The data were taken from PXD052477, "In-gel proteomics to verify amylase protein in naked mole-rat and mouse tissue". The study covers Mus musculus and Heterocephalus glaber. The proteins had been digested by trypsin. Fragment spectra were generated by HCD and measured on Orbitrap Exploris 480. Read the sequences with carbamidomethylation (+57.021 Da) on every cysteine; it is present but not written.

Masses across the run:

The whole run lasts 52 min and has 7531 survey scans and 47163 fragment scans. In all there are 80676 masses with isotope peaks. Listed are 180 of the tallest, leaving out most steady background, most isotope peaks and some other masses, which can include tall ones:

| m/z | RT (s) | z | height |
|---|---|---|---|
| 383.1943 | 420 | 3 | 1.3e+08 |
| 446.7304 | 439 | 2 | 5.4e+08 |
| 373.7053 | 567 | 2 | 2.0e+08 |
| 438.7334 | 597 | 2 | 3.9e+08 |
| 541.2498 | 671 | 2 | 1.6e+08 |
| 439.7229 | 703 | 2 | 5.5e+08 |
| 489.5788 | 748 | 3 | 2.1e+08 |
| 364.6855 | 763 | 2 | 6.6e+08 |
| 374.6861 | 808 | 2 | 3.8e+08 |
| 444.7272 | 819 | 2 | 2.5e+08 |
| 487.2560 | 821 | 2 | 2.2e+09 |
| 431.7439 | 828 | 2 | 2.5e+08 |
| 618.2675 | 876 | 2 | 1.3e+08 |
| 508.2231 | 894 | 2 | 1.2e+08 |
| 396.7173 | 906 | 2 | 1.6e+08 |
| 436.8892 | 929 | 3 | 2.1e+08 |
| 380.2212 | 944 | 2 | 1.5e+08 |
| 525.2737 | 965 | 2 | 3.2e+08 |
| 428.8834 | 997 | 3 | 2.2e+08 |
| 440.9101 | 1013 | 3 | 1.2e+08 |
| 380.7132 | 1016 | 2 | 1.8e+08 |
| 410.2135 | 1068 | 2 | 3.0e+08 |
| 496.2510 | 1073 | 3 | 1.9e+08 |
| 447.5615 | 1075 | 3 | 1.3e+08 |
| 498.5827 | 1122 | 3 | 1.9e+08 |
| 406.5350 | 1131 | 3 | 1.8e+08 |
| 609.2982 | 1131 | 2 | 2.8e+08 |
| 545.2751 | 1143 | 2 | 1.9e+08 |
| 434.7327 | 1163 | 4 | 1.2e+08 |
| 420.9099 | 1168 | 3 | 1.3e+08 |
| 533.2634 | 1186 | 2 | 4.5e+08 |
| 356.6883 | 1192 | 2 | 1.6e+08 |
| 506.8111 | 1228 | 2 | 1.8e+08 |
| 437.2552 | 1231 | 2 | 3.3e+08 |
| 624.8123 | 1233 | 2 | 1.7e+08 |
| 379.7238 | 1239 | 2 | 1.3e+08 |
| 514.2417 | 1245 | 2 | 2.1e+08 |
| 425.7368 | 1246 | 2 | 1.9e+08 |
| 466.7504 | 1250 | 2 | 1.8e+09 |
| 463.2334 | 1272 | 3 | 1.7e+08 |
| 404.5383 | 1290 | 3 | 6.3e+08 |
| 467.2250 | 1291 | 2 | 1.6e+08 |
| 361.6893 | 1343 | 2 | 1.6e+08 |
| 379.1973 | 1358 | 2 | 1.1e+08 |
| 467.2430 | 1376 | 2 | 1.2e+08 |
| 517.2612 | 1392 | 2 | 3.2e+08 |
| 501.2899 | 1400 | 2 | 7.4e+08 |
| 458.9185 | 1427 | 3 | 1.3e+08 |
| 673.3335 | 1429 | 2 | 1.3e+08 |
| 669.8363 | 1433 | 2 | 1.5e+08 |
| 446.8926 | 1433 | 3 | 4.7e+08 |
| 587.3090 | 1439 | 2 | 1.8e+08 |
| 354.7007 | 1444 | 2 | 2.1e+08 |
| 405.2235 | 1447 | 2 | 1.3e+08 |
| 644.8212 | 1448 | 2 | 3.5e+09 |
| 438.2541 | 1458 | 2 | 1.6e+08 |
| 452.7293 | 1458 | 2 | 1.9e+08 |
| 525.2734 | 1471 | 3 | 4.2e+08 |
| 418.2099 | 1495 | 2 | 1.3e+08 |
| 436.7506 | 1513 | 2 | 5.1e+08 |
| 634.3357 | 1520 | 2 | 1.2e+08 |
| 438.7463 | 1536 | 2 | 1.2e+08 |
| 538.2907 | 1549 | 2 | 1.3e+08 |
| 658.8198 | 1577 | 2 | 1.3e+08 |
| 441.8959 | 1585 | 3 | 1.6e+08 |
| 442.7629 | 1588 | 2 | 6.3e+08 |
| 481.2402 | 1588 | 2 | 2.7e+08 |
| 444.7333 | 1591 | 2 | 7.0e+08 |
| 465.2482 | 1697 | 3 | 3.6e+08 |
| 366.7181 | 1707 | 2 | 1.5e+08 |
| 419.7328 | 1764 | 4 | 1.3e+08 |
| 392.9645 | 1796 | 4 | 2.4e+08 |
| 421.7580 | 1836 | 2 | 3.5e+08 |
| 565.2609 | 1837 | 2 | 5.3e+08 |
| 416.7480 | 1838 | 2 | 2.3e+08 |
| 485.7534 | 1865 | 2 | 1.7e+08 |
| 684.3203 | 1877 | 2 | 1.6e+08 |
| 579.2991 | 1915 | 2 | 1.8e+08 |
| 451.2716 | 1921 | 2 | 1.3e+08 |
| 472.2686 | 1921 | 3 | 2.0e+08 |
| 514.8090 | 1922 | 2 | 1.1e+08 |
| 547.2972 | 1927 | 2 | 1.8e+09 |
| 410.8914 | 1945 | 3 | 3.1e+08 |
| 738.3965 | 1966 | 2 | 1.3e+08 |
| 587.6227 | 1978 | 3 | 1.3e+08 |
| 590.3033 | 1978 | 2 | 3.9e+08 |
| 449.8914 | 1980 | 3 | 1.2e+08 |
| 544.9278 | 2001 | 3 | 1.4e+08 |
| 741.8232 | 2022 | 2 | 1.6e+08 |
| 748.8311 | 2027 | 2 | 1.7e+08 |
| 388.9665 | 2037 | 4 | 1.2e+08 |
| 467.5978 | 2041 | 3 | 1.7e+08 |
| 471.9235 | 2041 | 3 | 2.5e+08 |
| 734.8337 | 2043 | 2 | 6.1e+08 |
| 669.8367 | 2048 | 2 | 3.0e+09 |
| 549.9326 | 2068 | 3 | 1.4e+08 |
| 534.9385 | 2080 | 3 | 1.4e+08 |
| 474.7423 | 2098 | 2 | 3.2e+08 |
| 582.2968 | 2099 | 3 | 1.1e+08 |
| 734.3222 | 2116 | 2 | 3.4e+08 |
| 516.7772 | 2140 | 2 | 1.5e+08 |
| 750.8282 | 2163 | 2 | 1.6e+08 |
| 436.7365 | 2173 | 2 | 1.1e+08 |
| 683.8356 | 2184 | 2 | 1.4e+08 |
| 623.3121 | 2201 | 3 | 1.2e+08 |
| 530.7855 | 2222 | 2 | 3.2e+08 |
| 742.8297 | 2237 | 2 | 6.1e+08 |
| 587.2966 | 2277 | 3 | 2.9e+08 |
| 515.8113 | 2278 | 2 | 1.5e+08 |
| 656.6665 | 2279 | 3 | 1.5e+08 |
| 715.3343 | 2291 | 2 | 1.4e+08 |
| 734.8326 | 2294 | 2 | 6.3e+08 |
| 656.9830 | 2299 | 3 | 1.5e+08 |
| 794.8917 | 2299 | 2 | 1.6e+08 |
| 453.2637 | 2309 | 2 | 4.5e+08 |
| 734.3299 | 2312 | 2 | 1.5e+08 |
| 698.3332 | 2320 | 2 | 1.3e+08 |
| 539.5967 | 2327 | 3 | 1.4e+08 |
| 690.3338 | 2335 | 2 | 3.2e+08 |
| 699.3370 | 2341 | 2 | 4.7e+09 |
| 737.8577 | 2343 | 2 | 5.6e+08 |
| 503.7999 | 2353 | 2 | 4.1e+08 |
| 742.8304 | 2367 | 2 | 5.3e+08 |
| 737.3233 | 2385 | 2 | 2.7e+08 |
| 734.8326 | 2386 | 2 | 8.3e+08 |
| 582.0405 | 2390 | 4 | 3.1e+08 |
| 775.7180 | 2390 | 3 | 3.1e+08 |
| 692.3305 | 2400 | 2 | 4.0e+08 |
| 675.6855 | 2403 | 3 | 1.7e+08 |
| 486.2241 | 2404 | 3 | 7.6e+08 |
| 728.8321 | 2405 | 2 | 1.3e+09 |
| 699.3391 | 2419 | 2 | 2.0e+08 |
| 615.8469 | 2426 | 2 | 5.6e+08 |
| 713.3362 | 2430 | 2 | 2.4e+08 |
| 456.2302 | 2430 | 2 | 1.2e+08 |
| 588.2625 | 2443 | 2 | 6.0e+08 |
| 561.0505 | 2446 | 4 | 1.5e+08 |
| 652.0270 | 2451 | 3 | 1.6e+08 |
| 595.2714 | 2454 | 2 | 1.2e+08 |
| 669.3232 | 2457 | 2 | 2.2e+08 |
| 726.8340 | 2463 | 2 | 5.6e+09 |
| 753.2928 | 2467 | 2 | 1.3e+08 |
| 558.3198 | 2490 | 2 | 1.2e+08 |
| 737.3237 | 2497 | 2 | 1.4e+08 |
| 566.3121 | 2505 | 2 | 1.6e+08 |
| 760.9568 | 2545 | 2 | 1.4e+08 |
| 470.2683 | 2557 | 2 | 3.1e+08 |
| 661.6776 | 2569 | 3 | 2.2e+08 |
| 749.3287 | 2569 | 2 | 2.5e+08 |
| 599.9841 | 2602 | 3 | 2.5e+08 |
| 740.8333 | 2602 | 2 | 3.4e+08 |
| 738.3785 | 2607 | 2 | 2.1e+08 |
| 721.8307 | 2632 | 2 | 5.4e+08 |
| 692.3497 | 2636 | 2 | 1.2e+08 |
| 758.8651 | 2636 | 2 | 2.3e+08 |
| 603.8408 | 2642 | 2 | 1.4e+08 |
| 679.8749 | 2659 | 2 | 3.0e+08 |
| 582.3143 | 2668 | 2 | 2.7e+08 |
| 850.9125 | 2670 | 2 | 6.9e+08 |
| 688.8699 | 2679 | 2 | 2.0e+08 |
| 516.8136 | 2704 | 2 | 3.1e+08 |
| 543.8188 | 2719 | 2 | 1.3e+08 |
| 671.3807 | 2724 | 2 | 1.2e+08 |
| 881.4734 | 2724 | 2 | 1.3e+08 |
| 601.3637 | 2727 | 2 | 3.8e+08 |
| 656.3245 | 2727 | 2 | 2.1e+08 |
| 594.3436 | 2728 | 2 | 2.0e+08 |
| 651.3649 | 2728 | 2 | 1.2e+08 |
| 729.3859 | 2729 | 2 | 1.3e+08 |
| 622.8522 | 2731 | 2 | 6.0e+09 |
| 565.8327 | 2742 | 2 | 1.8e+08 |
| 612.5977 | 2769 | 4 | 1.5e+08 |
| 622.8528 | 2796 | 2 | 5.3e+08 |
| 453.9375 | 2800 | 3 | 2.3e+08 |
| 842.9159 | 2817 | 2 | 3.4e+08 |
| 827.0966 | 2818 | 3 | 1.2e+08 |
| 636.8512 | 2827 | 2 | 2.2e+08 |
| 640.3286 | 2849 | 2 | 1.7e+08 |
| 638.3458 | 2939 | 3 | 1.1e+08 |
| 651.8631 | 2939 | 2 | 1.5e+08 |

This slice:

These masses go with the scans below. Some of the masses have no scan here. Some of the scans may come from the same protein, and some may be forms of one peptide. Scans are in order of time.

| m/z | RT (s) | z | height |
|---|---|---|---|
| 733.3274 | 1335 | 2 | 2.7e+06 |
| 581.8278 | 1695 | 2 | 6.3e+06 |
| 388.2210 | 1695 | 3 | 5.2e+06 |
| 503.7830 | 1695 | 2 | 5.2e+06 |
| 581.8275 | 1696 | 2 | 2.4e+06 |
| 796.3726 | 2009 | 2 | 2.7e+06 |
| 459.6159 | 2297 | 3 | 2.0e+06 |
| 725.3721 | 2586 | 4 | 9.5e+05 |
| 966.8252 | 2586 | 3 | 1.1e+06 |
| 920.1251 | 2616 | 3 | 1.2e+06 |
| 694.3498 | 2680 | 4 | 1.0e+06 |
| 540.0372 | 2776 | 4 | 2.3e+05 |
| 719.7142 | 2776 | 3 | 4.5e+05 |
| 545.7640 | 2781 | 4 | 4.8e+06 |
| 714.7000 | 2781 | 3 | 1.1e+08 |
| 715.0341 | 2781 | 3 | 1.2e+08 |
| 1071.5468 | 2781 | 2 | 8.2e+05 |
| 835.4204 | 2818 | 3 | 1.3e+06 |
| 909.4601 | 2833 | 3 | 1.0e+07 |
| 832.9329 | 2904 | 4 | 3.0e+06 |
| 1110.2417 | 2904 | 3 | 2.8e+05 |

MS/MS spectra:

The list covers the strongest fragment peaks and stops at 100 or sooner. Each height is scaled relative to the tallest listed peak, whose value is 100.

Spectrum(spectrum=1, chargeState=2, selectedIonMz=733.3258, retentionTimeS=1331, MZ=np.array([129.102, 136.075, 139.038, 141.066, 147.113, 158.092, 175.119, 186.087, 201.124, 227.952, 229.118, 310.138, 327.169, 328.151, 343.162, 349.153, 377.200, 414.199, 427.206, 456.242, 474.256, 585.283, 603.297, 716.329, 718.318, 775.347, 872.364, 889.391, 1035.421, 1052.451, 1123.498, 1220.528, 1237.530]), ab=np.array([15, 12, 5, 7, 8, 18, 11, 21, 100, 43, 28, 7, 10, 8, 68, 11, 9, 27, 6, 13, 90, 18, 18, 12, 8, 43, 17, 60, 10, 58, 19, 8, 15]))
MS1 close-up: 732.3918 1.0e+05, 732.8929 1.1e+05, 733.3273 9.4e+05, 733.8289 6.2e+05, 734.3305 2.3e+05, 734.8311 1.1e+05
Matches:
  DINAYNGDEPTEK	almost certain
Source protein: Peroxiredoxin-6 (Prdx6, G5ART4, Heterocephalus glaber)
Ion assignments: 201.124 a2; 474.256 y4; 343.162 b3; 889.391 y8; 1052.451 y9; 775.347 y7; 229.118 b2; 414.199 b4; 186.087 int(NA); 1123.498 y10; 158.092 int(NA-CO); 585.283 y5-H2O; 603.297 y5; 872.364 y8-NH3; 1237.530 y11; 129.102 y1-H2O; 456.242 y4-H2O; 136.075 imm. Y; 349.153 int(NAY); 1035.421 y9-NH3; 377.200 y3; 328.151 int(EPT); 718.318 y6; 147.113 y1; 310.138 int(EPT-H2O)

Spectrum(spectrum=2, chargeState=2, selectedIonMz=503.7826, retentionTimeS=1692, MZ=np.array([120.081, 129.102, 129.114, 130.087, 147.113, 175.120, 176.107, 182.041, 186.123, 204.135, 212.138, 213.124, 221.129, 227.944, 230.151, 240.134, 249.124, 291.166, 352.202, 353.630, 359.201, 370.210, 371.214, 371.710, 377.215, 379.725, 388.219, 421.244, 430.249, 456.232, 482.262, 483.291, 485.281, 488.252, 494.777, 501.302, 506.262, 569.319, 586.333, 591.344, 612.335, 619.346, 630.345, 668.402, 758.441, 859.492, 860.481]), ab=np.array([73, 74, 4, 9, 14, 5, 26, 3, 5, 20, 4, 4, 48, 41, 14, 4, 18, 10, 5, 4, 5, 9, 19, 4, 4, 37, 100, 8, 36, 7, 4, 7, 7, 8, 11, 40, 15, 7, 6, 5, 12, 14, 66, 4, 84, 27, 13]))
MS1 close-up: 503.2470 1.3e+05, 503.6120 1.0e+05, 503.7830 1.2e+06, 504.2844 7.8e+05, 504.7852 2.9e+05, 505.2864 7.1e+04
Matches:
  FTKELPSGK	almost certain
Source protein: Peroxiredoxin-6 (Prdx6, G5ART4, Heterocephalus glaber)
Ion assignments: 388.219 y4; 758.441 y7; 129.102 y1-H2O; 120.081 imm. F; 630.345 y6; 221.129 a2; 501.302 y5; 379.725 y7^2+; 430.249 y8^2+; 859.492 y8; 204.135 y2; 371.214 y7-NH3^2+; 249.124 b2; 506.262 b4; 147.113 y1; 230.151 int(TK); 619.346 b5; 612.335 y6-H2O; 494.777 p-H2O^2+; 291.166 y3; 370.210 y4-H2O; 130.087 y1-NH3; 421.244 y8-H2O^2+; 488.252 b4-H2O; 483.291 y5-H2O; 186.123 y2-H2O; 212.138 int(TK-H2O); 377.215 b3

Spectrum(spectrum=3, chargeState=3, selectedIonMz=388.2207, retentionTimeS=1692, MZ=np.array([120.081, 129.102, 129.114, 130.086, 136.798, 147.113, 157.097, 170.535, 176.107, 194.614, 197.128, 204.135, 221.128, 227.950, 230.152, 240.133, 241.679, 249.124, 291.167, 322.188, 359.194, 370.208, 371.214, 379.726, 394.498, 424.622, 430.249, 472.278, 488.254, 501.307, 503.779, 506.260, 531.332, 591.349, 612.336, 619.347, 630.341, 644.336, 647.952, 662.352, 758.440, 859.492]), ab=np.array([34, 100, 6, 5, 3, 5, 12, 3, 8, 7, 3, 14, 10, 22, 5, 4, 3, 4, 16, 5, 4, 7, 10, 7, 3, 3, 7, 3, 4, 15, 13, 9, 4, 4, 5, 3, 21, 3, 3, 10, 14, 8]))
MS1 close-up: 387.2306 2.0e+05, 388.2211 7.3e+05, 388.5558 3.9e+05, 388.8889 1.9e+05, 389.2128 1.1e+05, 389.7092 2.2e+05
Compared with scan 2, the neutral mass is about 156.09 Da heavier. The two peak together, so the shorter may have broken off the longer in the ion source. The peaks in common include that scan's y2, y3, y5, y6, y7, y7^2+, y8 and y8^2+. Moved by the same mass: that scan's b4 to 662.352 (b6 here).
Matches:
  GVFTKELPSGK	almost certain
Source protein: Peroxiredoxin-6 (Prdx6, G5ART4, Heterocephalus glaber)
Ion assignments: 129.102 a2; 120.081 imm. F; 630.341 y6; 291.167 y3; 501.307 y5; 204.135 y2; 758.440 y7; 503.779 y9^2+; 157.097 b2; 221.128 int(FT-CO); 371.214 y7-NH3^2+; 662.352 b6; 506.260 int(FTKE); 859.492 y8; 370.208 y4-H2O; 430.249 y8^2+; 194.614 y4^2+; 379.726 y7^2+; 230.152 int(TK); 612.336 y6-H2O; 147.113 y1; 130.086 y1-NH3; 249.124 int(FT); 359.194 int(TKE); 644.336 b6-H2O; 472.278 int(TKEL)

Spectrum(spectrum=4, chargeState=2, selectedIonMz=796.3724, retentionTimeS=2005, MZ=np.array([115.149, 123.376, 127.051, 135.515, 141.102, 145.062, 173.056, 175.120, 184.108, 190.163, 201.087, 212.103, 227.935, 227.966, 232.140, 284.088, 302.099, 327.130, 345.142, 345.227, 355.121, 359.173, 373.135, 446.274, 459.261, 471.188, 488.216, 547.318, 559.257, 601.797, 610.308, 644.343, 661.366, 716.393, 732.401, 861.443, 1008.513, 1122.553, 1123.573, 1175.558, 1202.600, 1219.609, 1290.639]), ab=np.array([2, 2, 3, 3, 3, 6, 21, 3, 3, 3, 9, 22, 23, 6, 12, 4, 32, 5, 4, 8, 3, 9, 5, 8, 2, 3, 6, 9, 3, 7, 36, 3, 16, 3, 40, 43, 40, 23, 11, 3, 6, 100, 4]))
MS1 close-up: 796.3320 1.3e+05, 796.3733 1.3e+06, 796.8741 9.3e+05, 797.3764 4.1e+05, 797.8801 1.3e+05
Matches:
  GDEAPNFEANTTIGR	almost certain
Source protein: Peroxiredoxin-6 (Prdx6, G5ART4, Heterocephalus glaber)
Ion assignments: 1219.609 y11; 861.443 y8; 1008.513 y9; 732.401 y7; 610.308 y11^2+; 302.099 b3; 1122.553 y10; 212.103 int(PN); 173.056 b2; 661.366 y6; 232.140 y2; 201.087 int(EA); 547.318 y5; 359.173 int(PNF); 446.274 y4; 345.227 y3; 601.797 y11-NH3^2+; 488.216 int(PNFE); 145.062 a2; 373.135 b4; 1290.639 y12; 284.088 b3-H2O; 345.142 a4; 355.121 b4-H2O; 175.120 y1; 184.108 int(PN-CO); 644.343 y6-NH3

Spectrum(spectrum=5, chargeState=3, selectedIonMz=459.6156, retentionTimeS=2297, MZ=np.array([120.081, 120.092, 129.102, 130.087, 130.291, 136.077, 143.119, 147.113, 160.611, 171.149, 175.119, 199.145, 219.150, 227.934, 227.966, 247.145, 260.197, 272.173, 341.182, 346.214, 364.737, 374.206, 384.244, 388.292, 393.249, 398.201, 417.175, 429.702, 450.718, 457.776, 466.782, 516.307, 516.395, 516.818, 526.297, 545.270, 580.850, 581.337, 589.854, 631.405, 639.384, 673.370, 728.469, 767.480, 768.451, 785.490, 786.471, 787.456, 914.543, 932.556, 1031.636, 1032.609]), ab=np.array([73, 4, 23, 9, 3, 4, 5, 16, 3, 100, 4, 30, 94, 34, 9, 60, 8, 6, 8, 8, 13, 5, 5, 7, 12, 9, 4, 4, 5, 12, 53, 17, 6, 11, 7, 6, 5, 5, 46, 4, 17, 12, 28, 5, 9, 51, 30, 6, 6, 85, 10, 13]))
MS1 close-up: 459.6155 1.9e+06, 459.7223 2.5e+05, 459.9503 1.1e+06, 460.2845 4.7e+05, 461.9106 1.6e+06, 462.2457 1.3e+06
Matches:
  VVFVFGPDKKLK	almost certain
Source protein: Peroxiredoxin-6 (Prdx6, G5ART4, Heterocephalus glaber)
Ion assignments: 171.149 a2; 219.150 int(VF-CO); 932.556 y8; 120.081 imm. F; 247.145 int(VF); 466.782 y8^2+; 785.490 y7; 589.854 y10^2+; 199.145 b2; 728.469 y6; 129.102 y1-H2O; 639.384 y11^2+; 147.113 y1; 364.737 y6^2+; 393.249 y7^2+; 457.776 y8-H2O^2+; 1031.636 y9; 768.451 y7-NH3; 398.201 int(GPDK); 130.087 y1-NH3; 260.197 y2; 346.214 b3; 341.182 int(PDK); 388.292 y3; 516.395 y4; 914.543 y8-H2O; 384.244 y7-H2O^2+; 767.480 y7-H2O; 581.337 y10-NH3^2+; 580.850 y10-H2O^2+; 417.175 int(FGPD); 631.405 y5

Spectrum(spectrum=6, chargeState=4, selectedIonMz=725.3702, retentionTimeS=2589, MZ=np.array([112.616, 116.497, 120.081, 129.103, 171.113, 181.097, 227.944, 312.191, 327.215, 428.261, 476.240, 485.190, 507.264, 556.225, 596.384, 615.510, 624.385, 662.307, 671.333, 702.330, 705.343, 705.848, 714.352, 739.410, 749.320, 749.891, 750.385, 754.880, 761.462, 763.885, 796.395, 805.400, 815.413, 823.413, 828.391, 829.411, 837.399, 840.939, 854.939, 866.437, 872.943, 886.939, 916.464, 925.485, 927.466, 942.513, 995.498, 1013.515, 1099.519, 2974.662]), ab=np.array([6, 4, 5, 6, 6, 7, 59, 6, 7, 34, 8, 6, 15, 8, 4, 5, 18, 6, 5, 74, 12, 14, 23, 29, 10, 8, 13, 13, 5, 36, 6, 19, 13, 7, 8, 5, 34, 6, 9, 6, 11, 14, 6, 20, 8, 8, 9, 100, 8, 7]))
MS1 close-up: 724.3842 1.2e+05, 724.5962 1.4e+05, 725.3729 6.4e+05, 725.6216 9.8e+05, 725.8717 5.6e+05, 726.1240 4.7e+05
Matches:
  RVATPVDWKDGDSVM(ox)VLPTIPEEEAK	almost certain
Source protein: Peroxiredoxin-6 (Prdx6, G5ART4, Heterocephalus glaber)
Ion assignments: 1013.515 y9; 702.330 y6; 763.885 b14^2+; 837.399 b15^2+; 428.261 b4; 739.410 b7; 714.352 b13^2+; 925.485 b8; 624.385 b6; 507.264 y9^2+; 886.939 b16^2+; 705.848 b13-H2O^2+ M+1; 754.880 b14-H2O^2+; 815.413 y7; 705.343 b13-H2O^2+; 995.498 y9-H2O; 828.391 b15-H2O^2+; 556.225 int(PEEEA); 476.240 y4; 327.215 b3; 129.103 y1-H2O; 312.191 int(LPT); 916.464 y8; 485.190 int(PEEE); 171.113 int(VA); 120.081 b2-NH3^2+

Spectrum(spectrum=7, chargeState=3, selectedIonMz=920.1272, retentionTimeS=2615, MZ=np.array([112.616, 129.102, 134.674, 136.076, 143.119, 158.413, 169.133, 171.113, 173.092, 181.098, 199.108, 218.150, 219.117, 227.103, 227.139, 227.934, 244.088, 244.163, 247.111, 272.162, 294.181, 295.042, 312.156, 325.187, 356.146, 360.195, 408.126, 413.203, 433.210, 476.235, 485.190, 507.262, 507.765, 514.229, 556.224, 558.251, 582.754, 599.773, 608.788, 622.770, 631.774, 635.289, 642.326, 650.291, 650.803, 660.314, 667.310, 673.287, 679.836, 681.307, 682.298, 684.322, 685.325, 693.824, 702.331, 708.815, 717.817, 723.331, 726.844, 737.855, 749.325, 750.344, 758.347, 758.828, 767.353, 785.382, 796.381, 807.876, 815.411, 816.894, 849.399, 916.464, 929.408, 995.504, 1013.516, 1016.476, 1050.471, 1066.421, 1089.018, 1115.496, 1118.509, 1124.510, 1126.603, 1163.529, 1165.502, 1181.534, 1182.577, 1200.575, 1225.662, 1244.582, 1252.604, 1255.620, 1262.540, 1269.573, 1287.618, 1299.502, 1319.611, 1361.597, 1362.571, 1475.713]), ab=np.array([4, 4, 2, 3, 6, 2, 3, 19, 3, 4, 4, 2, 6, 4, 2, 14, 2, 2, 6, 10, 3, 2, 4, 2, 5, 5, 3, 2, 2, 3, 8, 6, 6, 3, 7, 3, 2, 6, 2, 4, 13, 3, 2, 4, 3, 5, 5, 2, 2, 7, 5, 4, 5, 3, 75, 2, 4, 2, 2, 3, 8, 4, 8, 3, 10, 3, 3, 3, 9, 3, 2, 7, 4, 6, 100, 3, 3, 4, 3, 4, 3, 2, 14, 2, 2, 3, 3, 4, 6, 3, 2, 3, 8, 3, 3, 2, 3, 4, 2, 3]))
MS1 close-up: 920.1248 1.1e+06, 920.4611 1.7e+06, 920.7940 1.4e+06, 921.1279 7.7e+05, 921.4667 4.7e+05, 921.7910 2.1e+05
Against scan 6, the neutral mass is about 140.09 Da lighter. Shared peaks include scan 6's y4, y6, y7, y8, y9 and y9^2+. Moved by the same mass, divided by the ion's charge: scan 6's b8 to 785.382 (b7 here), b14^2+ to 693.824 (b13^2+ here), b15^2+ to 767.353 (b14^2+ here), b16^2+ to 816.894 (b15^2+ here).
Matches:
  VATPVDW(ox)KDGDSVM(ox)VLPTIPEEEAK	more likely than not
Source protein: Peroxiredoxin-6 (Prdx6, G5ART4, Heterocephalus glaber), if the peptide is right
Ion assignments: 1013.516 y9; 702.331 y6; 171.113 b2; 1126.603 y10; 767.353 b14^2+; 272.162 b3; 815.411 y7; 485.190 int(PEEE); 758.347 b14-H2O^2+; 556.224 int(PEEEA); 916.464 y8; 143.119 a2; 1225.662 y11; 247.111 int(VM(ox)); 995.504 y9-H2O; 507.262 y9^2+; 507.765 y9^2+ M+1; 219.117 int(VM(ox)-CO); 360.195 int(M(ox)VL); 356.146 int(PEE); 685.325 b13-NH3^2+; 181.098 int(TP-H2O); 129.102 y1-H2O; 227.103 int(PE); 199.108 int(TP); 312.156 int(PVD); 684.322 y6-H2O; 476.235 y4; 635.289 b12-H2O^2+; 173.092 int(AT); 816.894 b15^2+; 758.828 b14-NH3^2+; 514.229 int(PVDW(ox)); 693.824 b13^2+; 807.876 b15-H2O^2+; 1269.573 b12-H2O; 785.382 b7; 433.210 int(SVM(ox)V); 218.150 y2; 413.203 int(TPVD); 642.326 int(PVDW(ox)K); 244.163 a3

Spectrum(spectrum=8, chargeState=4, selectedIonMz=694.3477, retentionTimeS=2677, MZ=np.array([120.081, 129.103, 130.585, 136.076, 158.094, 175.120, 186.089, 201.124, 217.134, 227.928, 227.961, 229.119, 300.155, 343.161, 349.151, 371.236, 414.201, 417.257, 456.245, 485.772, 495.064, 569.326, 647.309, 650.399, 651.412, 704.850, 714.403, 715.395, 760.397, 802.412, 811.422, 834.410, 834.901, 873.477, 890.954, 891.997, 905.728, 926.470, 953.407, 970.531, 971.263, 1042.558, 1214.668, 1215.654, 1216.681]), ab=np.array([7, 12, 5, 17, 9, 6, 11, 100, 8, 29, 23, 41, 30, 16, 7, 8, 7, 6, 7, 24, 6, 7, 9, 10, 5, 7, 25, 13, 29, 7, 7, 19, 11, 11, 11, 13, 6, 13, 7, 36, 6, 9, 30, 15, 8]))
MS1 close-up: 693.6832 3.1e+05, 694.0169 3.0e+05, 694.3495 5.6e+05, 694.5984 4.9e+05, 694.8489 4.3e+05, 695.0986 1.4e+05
Relative to scan 1, the neutral mass is about 1308.72 Da heavier. Recurring here: that scan's b2, b3 and b4.
Matches:
  DINAYNGDEPTEKLPFPIIDDKNR	highly likely
Source protein: Peroxiredoxin-6 (Prdx6, G5ART4, Heterocephalus glaber)
Ion assignments: 201.124 a2; 229.119 b2; 970.531 y8; 1214.668 y10; 760.397 y6; 485.772 y8^2+; 136.076 imm. Y; 343.161 b3; 891.997 y15^2+; 186.089 int(NA); 873.477 y7; 158.094 y1-NH3; 647.309 y5; 349.151 int(NAY); 811.422 y21^3+; 120.081 imm. F; 414.201 b4; 456.245 int(PTEK); 175.120 y1; 417.257 y3

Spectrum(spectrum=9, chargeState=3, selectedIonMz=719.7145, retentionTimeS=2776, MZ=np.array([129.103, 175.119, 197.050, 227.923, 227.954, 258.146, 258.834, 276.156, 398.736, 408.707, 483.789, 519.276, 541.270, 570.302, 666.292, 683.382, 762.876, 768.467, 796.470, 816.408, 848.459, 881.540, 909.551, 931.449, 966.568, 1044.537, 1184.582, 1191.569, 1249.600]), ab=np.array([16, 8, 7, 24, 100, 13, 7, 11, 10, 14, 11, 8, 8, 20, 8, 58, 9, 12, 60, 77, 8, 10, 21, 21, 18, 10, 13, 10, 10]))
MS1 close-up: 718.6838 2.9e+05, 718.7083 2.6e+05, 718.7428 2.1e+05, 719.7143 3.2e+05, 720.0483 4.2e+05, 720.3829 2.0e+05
Matches:
  NRDLAILLGM(ox)LDPAEKDEK	almost certain
Source protein: Peroxiredoxin-6 (Prdx6, G5ART4, Heterocephalus glaber)
Ion assignments: 816.408 y7; 796.470 b7; 683.382 b6; 909.551 b8; 931.449 y8; 570.302 b5; 966.568 b9; 129.103 y1-H2O; 408.707 y7^2+; 258.146 y2-H2O; 1184.582 y11-CH4SO; 768.467 a7; 483.789 b9^2+; 276.156 y2; 398.736 b7^2+; 1044.537 y9; 1191.569 y10; 519.276 y4

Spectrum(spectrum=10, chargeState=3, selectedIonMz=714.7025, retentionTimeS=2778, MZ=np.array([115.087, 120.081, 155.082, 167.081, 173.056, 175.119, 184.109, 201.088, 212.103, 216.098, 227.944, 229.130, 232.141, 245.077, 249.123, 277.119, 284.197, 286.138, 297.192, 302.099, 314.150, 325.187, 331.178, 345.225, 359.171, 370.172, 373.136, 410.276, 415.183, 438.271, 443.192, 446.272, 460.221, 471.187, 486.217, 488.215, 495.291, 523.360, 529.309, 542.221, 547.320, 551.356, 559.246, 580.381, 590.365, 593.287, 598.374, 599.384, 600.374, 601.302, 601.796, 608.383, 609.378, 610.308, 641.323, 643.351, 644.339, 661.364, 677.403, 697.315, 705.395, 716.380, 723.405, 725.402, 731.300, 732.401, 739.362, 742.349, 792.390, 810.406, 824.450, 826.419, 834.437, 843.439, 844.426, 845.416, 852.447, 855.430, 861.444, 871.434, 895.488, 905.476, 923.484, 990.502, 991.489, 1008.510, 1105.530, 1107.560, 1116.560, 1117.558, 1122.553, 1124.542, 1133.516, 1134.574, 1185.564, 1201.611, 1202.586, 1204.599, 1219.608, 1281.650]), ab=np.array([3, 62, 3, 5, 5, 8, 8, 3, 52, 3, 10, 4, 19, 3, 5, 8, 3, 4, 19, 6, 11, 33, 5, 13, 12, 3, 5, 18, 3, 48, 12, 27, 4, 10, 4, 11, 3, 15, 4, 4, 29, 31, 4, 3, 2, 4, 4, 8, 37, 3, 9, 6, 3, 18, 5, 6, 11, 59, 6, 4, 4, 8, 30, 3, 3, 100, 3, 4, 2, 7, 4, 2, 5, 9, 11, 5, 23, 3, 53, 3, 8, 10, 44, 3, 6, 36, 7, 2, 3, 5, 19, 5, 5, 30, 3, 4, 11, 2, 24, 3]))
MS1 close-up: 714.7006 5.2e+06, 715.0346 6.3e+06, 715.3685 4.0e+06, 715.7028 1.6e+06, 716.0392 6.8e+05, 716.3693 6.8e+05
Against scan 4, this peptide measures about 550.36 Da heavier. The peaks in common include that scan's y5, y6, y7, y8, y9, y10, y11 and y11^2+. Shifted by that mass: scan 4's b2 to 723.405 (b8 here), b3 to 852.447 (b9 here), b4 to 923.484 (b10 here).
Matches:
  PGGLLLGDEAPNFEANTTIGR	almost certain
Source protein: Peroxiredoxin-6 (Prdx6, G5ART4, Heterocephalus glaber)
Ion assignments: 732.401 y7; 120.081 imm. F; 661.364 y6; 861.444 y8; 212.103 b3; 438.271 b5; 923.484 b10; 1008.510 y9; 325.187 b4; 551.356 b6; 1134.574 b12; 723.405 b8; 547.320 y5; 446.272 y4; 1219.608 y11; 852.447 b9; 232.141 y2; 297.192 a4; 1122.553 y10; 610.308 y11^2+; 410.276 a5; 523.360 a6; 345.225 y3; 359.171 int(PNF); 488.215 int(PNFE); 644.339 y6-NH3; 1202.586 y11-NH3; 905.476 b10-H2O; 843.439 y8-H2O; 601.796 y11-NH3^2+; 895.488 a10; 184.109 a3; 175.119 y1; 277.119 int(FE); 1105.530 y10-NH3; 302.099 int(GDE); 608.383 b7; 991.489 y9-NH3; 643.351 y6-H2O; 834.437 b9-H2O; 1117.558 b12-NH3; 249.123 int(FE-CO); 373.136 int(GDEA); 173.056 int(GD); 824.450 a9; 529.309 y5-H2O; 705.395 b8-H2O; 286.138 int(LGD); 201.088 int(EA); 155.082 b2; 245.077 int(DE); 990.502 y9-H2O; 415.183 int(LGDE); 580.381 a7; 601.302 y11-H2O^2+; 284.197 int(GLL); 216.098 int(NT); 1281.650 b13; 1116.560 b12-H2O; 590.365 b7-H2O

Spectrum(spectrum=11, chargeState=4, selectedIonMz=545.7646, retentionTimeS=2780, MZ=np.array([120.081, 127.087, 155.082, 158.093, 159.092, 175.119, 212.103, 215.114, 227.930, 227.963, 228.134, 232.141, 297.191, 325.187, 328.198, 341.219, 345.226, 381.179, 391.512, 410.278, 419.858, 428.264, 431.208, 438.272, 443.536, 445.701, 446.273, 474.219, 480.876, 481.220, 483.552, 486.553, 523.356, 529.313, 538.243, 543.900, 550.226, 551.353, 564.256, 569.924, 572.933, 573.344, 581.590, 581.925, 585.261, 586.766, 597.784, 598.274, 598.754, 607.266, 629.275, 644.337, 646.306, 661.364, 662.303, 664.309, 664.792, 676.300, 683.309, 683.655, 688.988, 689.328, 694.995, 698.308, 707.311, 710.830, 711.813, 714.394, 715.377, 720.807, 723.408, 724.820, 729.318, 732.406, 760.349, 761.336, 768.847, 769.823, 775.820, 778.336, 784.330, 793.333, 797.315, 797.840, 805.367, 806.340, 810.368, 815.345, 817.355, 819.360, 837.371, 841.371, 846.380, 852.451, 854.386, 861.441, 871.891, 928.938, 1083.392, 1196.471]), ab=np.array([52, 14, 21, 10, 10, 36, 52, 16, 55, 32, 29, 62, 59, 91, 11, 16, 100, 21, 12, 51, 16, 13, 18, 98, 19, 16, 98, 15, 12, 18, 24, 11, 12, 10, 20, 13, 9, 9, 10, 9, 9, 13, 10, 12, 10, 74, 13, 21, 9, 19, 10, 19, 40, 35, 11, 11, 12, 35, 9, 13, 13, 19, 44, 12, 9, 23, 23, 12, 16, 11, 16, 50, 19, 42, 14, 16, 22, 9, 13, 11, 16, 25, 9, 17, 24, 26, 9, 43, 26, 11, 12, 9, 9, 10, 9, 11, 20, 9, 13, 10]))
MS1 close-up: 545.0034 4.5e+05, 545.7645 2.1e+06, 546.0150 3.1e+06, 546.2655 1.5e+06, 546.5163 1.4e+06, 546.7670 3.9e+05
Matches: none found

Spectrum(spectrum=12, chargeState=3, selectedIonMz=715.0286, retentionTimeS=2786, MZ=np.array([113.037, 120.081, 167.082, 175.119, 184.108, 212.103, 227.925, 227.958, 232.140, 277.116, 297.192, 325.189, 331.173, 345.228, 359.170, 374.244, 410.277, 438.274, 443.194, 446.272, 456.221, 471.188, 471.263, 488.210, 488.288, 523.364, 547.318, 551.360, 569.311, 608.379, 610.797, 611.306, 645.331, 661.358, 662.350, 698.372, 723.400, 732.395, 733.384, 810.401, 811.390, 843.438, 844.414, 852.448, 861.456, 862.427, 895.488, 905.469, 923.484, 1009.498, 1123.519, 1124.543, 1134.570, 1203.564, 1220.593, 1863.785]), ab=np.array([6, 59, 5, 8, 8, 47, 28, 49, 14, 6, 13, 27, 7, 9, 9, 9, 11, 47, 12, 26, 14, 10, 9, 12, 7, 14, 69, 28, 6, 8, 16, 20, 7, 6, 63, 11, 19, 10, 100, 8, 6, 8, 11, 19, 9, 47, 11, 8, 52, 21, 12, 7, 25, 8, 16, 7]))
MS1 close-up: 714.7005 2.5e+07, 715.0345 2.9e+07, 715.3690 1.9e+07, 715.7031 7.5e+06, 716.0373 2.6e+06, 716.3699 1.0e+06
Compared with scan 10, the neutral mass is about 0.98 Da heavier. The peaks in common include scan 10's b9, b10, b12, y1, y2, y3, y4 and y5. Shifted by that mass: scan 10's y6 to 662.350, y7 to 733.384, y8 to 862.427, y9 to 1009.498, y10 to 1123.519.
Matches:
  PGGLLLGDEAPNFEAN(deam)TTIGR	almost certain
Source protein: Peroxiredoxin-6 (Prdx6, G5ART4, Heterocephalus glaber)
Ion assignments: 733.384 y7; 547.318 y5; 662.350 y6; 120.081 imm. F; 923.484 b10; 212.103 b3; 862.427 y8; 438.274 b5; 551.360 b6; 325.189 b4; 446.272 y4; 1134.570 b12; 1009.498 y9; 852.448 b9; 723.400 b8; 610.797 y11^2+; 1220.593 y11; 523.364 a6; 232.140 y2; 297.192 a4; 1123.519 y10; 844.414 y8-H2O; 410.277 a5; 895.488 a10; 345.228 y3; 359.170 int(PNF); 184.108 a3; 905.469 b10-H2O; 1203.564 y11-NH3; 608.379 b7; 175.119 y1; 645.331 y6-NH3; 277.116 int(FE)

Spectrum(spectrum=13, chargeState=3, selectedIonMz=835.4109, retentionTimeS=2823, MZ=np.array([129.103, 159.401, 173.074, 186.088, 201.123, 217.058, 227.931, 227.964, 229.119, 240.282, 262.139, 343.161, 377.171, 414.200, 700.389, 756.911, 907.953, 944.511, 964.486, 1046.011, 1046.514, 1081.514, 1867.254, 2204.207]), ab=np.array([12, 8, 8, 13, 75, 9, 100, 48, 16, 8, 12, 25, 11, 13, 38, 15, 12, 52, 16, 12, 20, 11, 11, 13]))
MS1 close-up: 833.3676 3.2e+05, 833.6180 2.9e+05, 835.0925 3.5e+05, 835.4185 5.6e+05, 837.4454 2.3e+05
Against scan 8, this peptide measures about 270.15 Da lighter. Shared peaks include that scan's b2, b3 and b4. Shifted by that mass, divided by the ion's charge: scan 8's y8 to 700.389 (y6 here), y10 to 944.511 (y8 here), y15^2+ to 756.911 (y13^2+ here).
Matches:
  DINAYNGDEPTEKLPFPIIDDK	highly likely
Source protein: Peroxiredoxin-6 (Prdx6, G5ART4, Heterocephalus glaber)
Ion assignments: 201.123 a2; 944.511 y8; 700.389 y6; 343.161 b3; 1046.514 y18^2+ M+1; 964.486 y17^2+; 229.119 b2; 756.911 y13^2+; 186.088 int(NA); 414.200 b4; 1046.011 y18^2+; 262.139 y2; 129.103 y1-H2O; 377.171 y3

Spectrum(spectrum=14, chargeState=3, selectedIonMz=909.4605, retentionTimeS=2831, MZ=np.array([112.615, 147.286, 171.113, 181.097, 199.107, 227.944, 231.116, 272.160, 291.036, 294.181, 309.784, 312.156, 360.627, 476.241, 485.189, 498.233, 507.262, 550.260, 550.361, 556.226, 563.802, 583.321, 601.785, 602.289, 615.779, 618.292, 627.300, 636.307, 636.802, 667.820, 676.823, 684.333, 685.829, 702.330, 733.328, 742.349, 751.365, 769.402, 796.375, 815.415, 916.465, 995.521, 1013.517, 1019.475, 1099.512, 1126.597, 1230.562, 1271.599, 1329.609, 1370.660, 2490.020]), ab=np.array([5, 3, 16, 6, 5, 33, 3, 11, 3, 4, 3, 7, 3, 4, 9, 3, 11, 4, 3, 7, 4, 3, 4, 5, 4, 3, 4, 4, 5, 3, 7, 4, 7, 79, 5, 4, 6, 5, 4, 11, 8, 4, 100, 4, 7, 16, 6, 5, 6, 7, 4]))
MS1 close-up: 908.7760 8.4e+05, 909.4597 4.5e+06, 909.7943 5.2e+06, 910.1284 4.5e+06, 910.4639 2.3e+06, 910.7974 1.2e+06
Compared with scan 6, the neutral mass is about 172.09 Da lighter. The peaks in common include scan 6's y4, y6, y7, y8, y9 and y9^2+. Moved by the same mass, divided by the ion's charge: scan 6's b15^2+ to 751.365 (b14^2+ here).
Matches:
  VATPVDWKDGDSVMVLPTIPEEEAK	almost certain
Source protein: Peroxiredoxin-6 (Prdx6, G5ART4, Heterocephalus glaber)
Ion assignments: 1013.517 y9; 702.330 y6; 171.113 b2; 1126.597 y10; 507.262 y9^2+; 815.415 y7; 272.160 b3; 485.189 int(PEEE); 916.465 y8; 676.823 b13-H2O^2+; 1370.660 b13; 312.156 int(PVD); 556.226 int(PEEEA); 685.829 b13^2+; 181.097 int(TP-H2O); 751.365 b14^2+; 769.402 b7; 199.107 int(TP); 1271.599 b12; 995.521 y9-H2O; 563.802 y10^2+; 742.349 b14-H2O^2+; 627.300 b12-H2O^2+; 636.307 b12^2+; 476.241 y4; 231.116 int(VM); 498.233 int(PVDW)

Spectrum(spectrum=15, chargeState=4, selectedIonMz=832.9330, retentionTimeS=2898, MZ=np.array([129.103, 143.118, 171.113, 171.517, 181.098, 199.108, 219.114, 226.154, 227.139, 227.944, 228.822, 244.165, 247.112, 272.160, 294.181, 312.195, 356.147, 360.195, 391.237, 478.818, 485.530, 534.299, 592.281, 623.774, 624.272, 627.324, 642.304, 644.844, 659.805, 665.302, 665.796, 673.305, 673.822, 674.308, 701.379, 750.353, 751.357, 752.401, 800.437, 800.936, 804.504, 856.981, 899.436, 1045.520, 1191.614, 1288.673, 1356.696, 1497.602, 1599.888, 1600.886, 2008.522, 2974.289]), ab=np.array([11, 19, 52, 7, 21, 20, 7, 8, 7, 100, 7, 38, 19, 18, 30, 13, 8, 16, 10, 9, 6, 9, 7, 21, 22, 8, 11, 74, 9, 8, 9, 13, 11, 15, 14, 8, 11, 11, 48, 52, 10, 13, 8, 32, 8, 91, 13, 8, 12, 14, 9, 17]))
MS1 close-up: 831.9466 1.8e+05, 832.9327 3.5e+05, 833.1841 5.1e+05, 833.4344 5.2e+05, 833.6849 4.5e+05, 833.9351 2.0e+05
Matches:
  VATPVDWKDGDSVM(ox)VLPTIPEEEAKTLFPK	highly likely
Source protein: Peroxiredoxin-6 (Prdx6, G5ART4, Heterocephalus glaber)
Ion assignments: 1288.673 y11; 644.844 y11^2+; 800.936 y14^2+ M+1; 171.113 b2; 800.437 y14^2+; 244.165 y2; 294.181 y5-H2O^2+; 181.098 int(TP-H2O); 199.108 int(TP); 247.112 int(VM(ox)); 143.118 a2; 272.160 b3; 360.195 int(M(ox)VL); 701.379 y12^2+; 1600.886 y14 M+1; 312.195 int(LPT); 856.981 y15^2+; 1599.888 y14; 129.103 y1-H2O; 804.504 y7; 391.237 y3; 750.353 b14-H2O^2+; 356.147 int(PEE); 1191.614 y10; 226.154 y2-H2O; 219.114 int(VM(ox)-CO); 227.139 y2-NH3

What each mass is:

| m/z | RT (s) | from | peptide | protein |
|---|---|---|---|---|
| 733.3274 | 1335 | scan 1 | DINAYNGDEPTEK | Prdx6 |
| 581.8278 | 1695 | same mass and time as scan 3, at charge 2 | GVFTKELPSGK | Prdx6 |
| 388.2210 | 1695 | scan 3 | GVFTKELPSGK | Prdx6 |
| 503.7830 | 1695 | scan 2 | FTKELPSGK | Prdx6 |
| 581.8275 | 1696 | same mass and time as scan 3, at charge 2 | GVFTKELPSGK | Prdx6 |
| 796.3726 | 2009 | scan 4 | GDEAPNFEANTTIGR | Prdx6 |
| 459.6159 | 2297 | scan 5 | VVFVFGPDKKLK | Prdx6 |
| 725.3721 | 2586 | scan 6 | RVATPVDWKDGDSVM(ox)VLPTIPEEEAK | Prdx6 |
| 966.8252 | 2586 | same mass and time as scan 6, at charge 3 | RVATPVDWKDGDSVM(ox)VLPTIPEEEAK | Prdx6 |
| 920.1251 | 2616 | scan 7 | VATPVDW(ox)KDGDSVM(ox)VLPTIPEEEAK (uncertain) | Prdx6, if the peptide is right |
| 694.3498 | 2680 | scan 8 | DINAYNGDEPTEKLPFPIIDDKNR | Prdx6 |
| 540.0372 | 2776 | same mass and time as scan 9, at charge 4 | NRDLAILLGM(ox)LDPAEKDEK | Prdx6 |
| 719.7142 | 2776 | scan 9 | NRDLAILLGM(ox)LDPAEKDEK | Prdx6 |
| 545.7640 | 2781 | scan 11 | unassigned | - |
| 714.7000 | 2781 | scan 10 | PGGLLLGDEAPNFEANTTIGR | Prdx6 |
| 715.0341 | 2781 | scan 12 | PGGLLLGDEAPNFEAN(deam)TTIGR | Prdx6 |
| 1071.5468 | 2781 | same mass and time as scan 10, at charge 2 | PGGLLLGDEAPNFEANTTIGR | Prdx6 |
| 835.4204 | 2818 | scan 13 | DINAYNGDEPTEKLPFPIIDDK | Prdx6 |
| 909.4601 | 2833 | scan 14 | VATPVDWKDGDSVMVLPTIPEEEAK | Prdx6 |
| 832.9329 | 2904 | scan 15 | VATPVDWKDGDSVM(ox)VLPTIPEEEAKTLFPK | Prdx6 |
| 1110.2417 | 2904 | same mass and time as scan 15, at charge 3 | VATPVDWKDGDSVM(ox)VLPTIPEEEAKTLFPK | Prdx6 |

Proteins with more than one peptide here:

- Scans 1, 2, 3, 4, 5, 6, 8, 9, 10, 12, 13, 14 and 15: 12 peptides of Peroxiredoxin-6 (Prdx6, G5ART4, Heterocephalus glaber). These scans cover residues 2-22, 85-125, 133-144 and 174-215 of its 224 residues. Scan 7 may belong here too.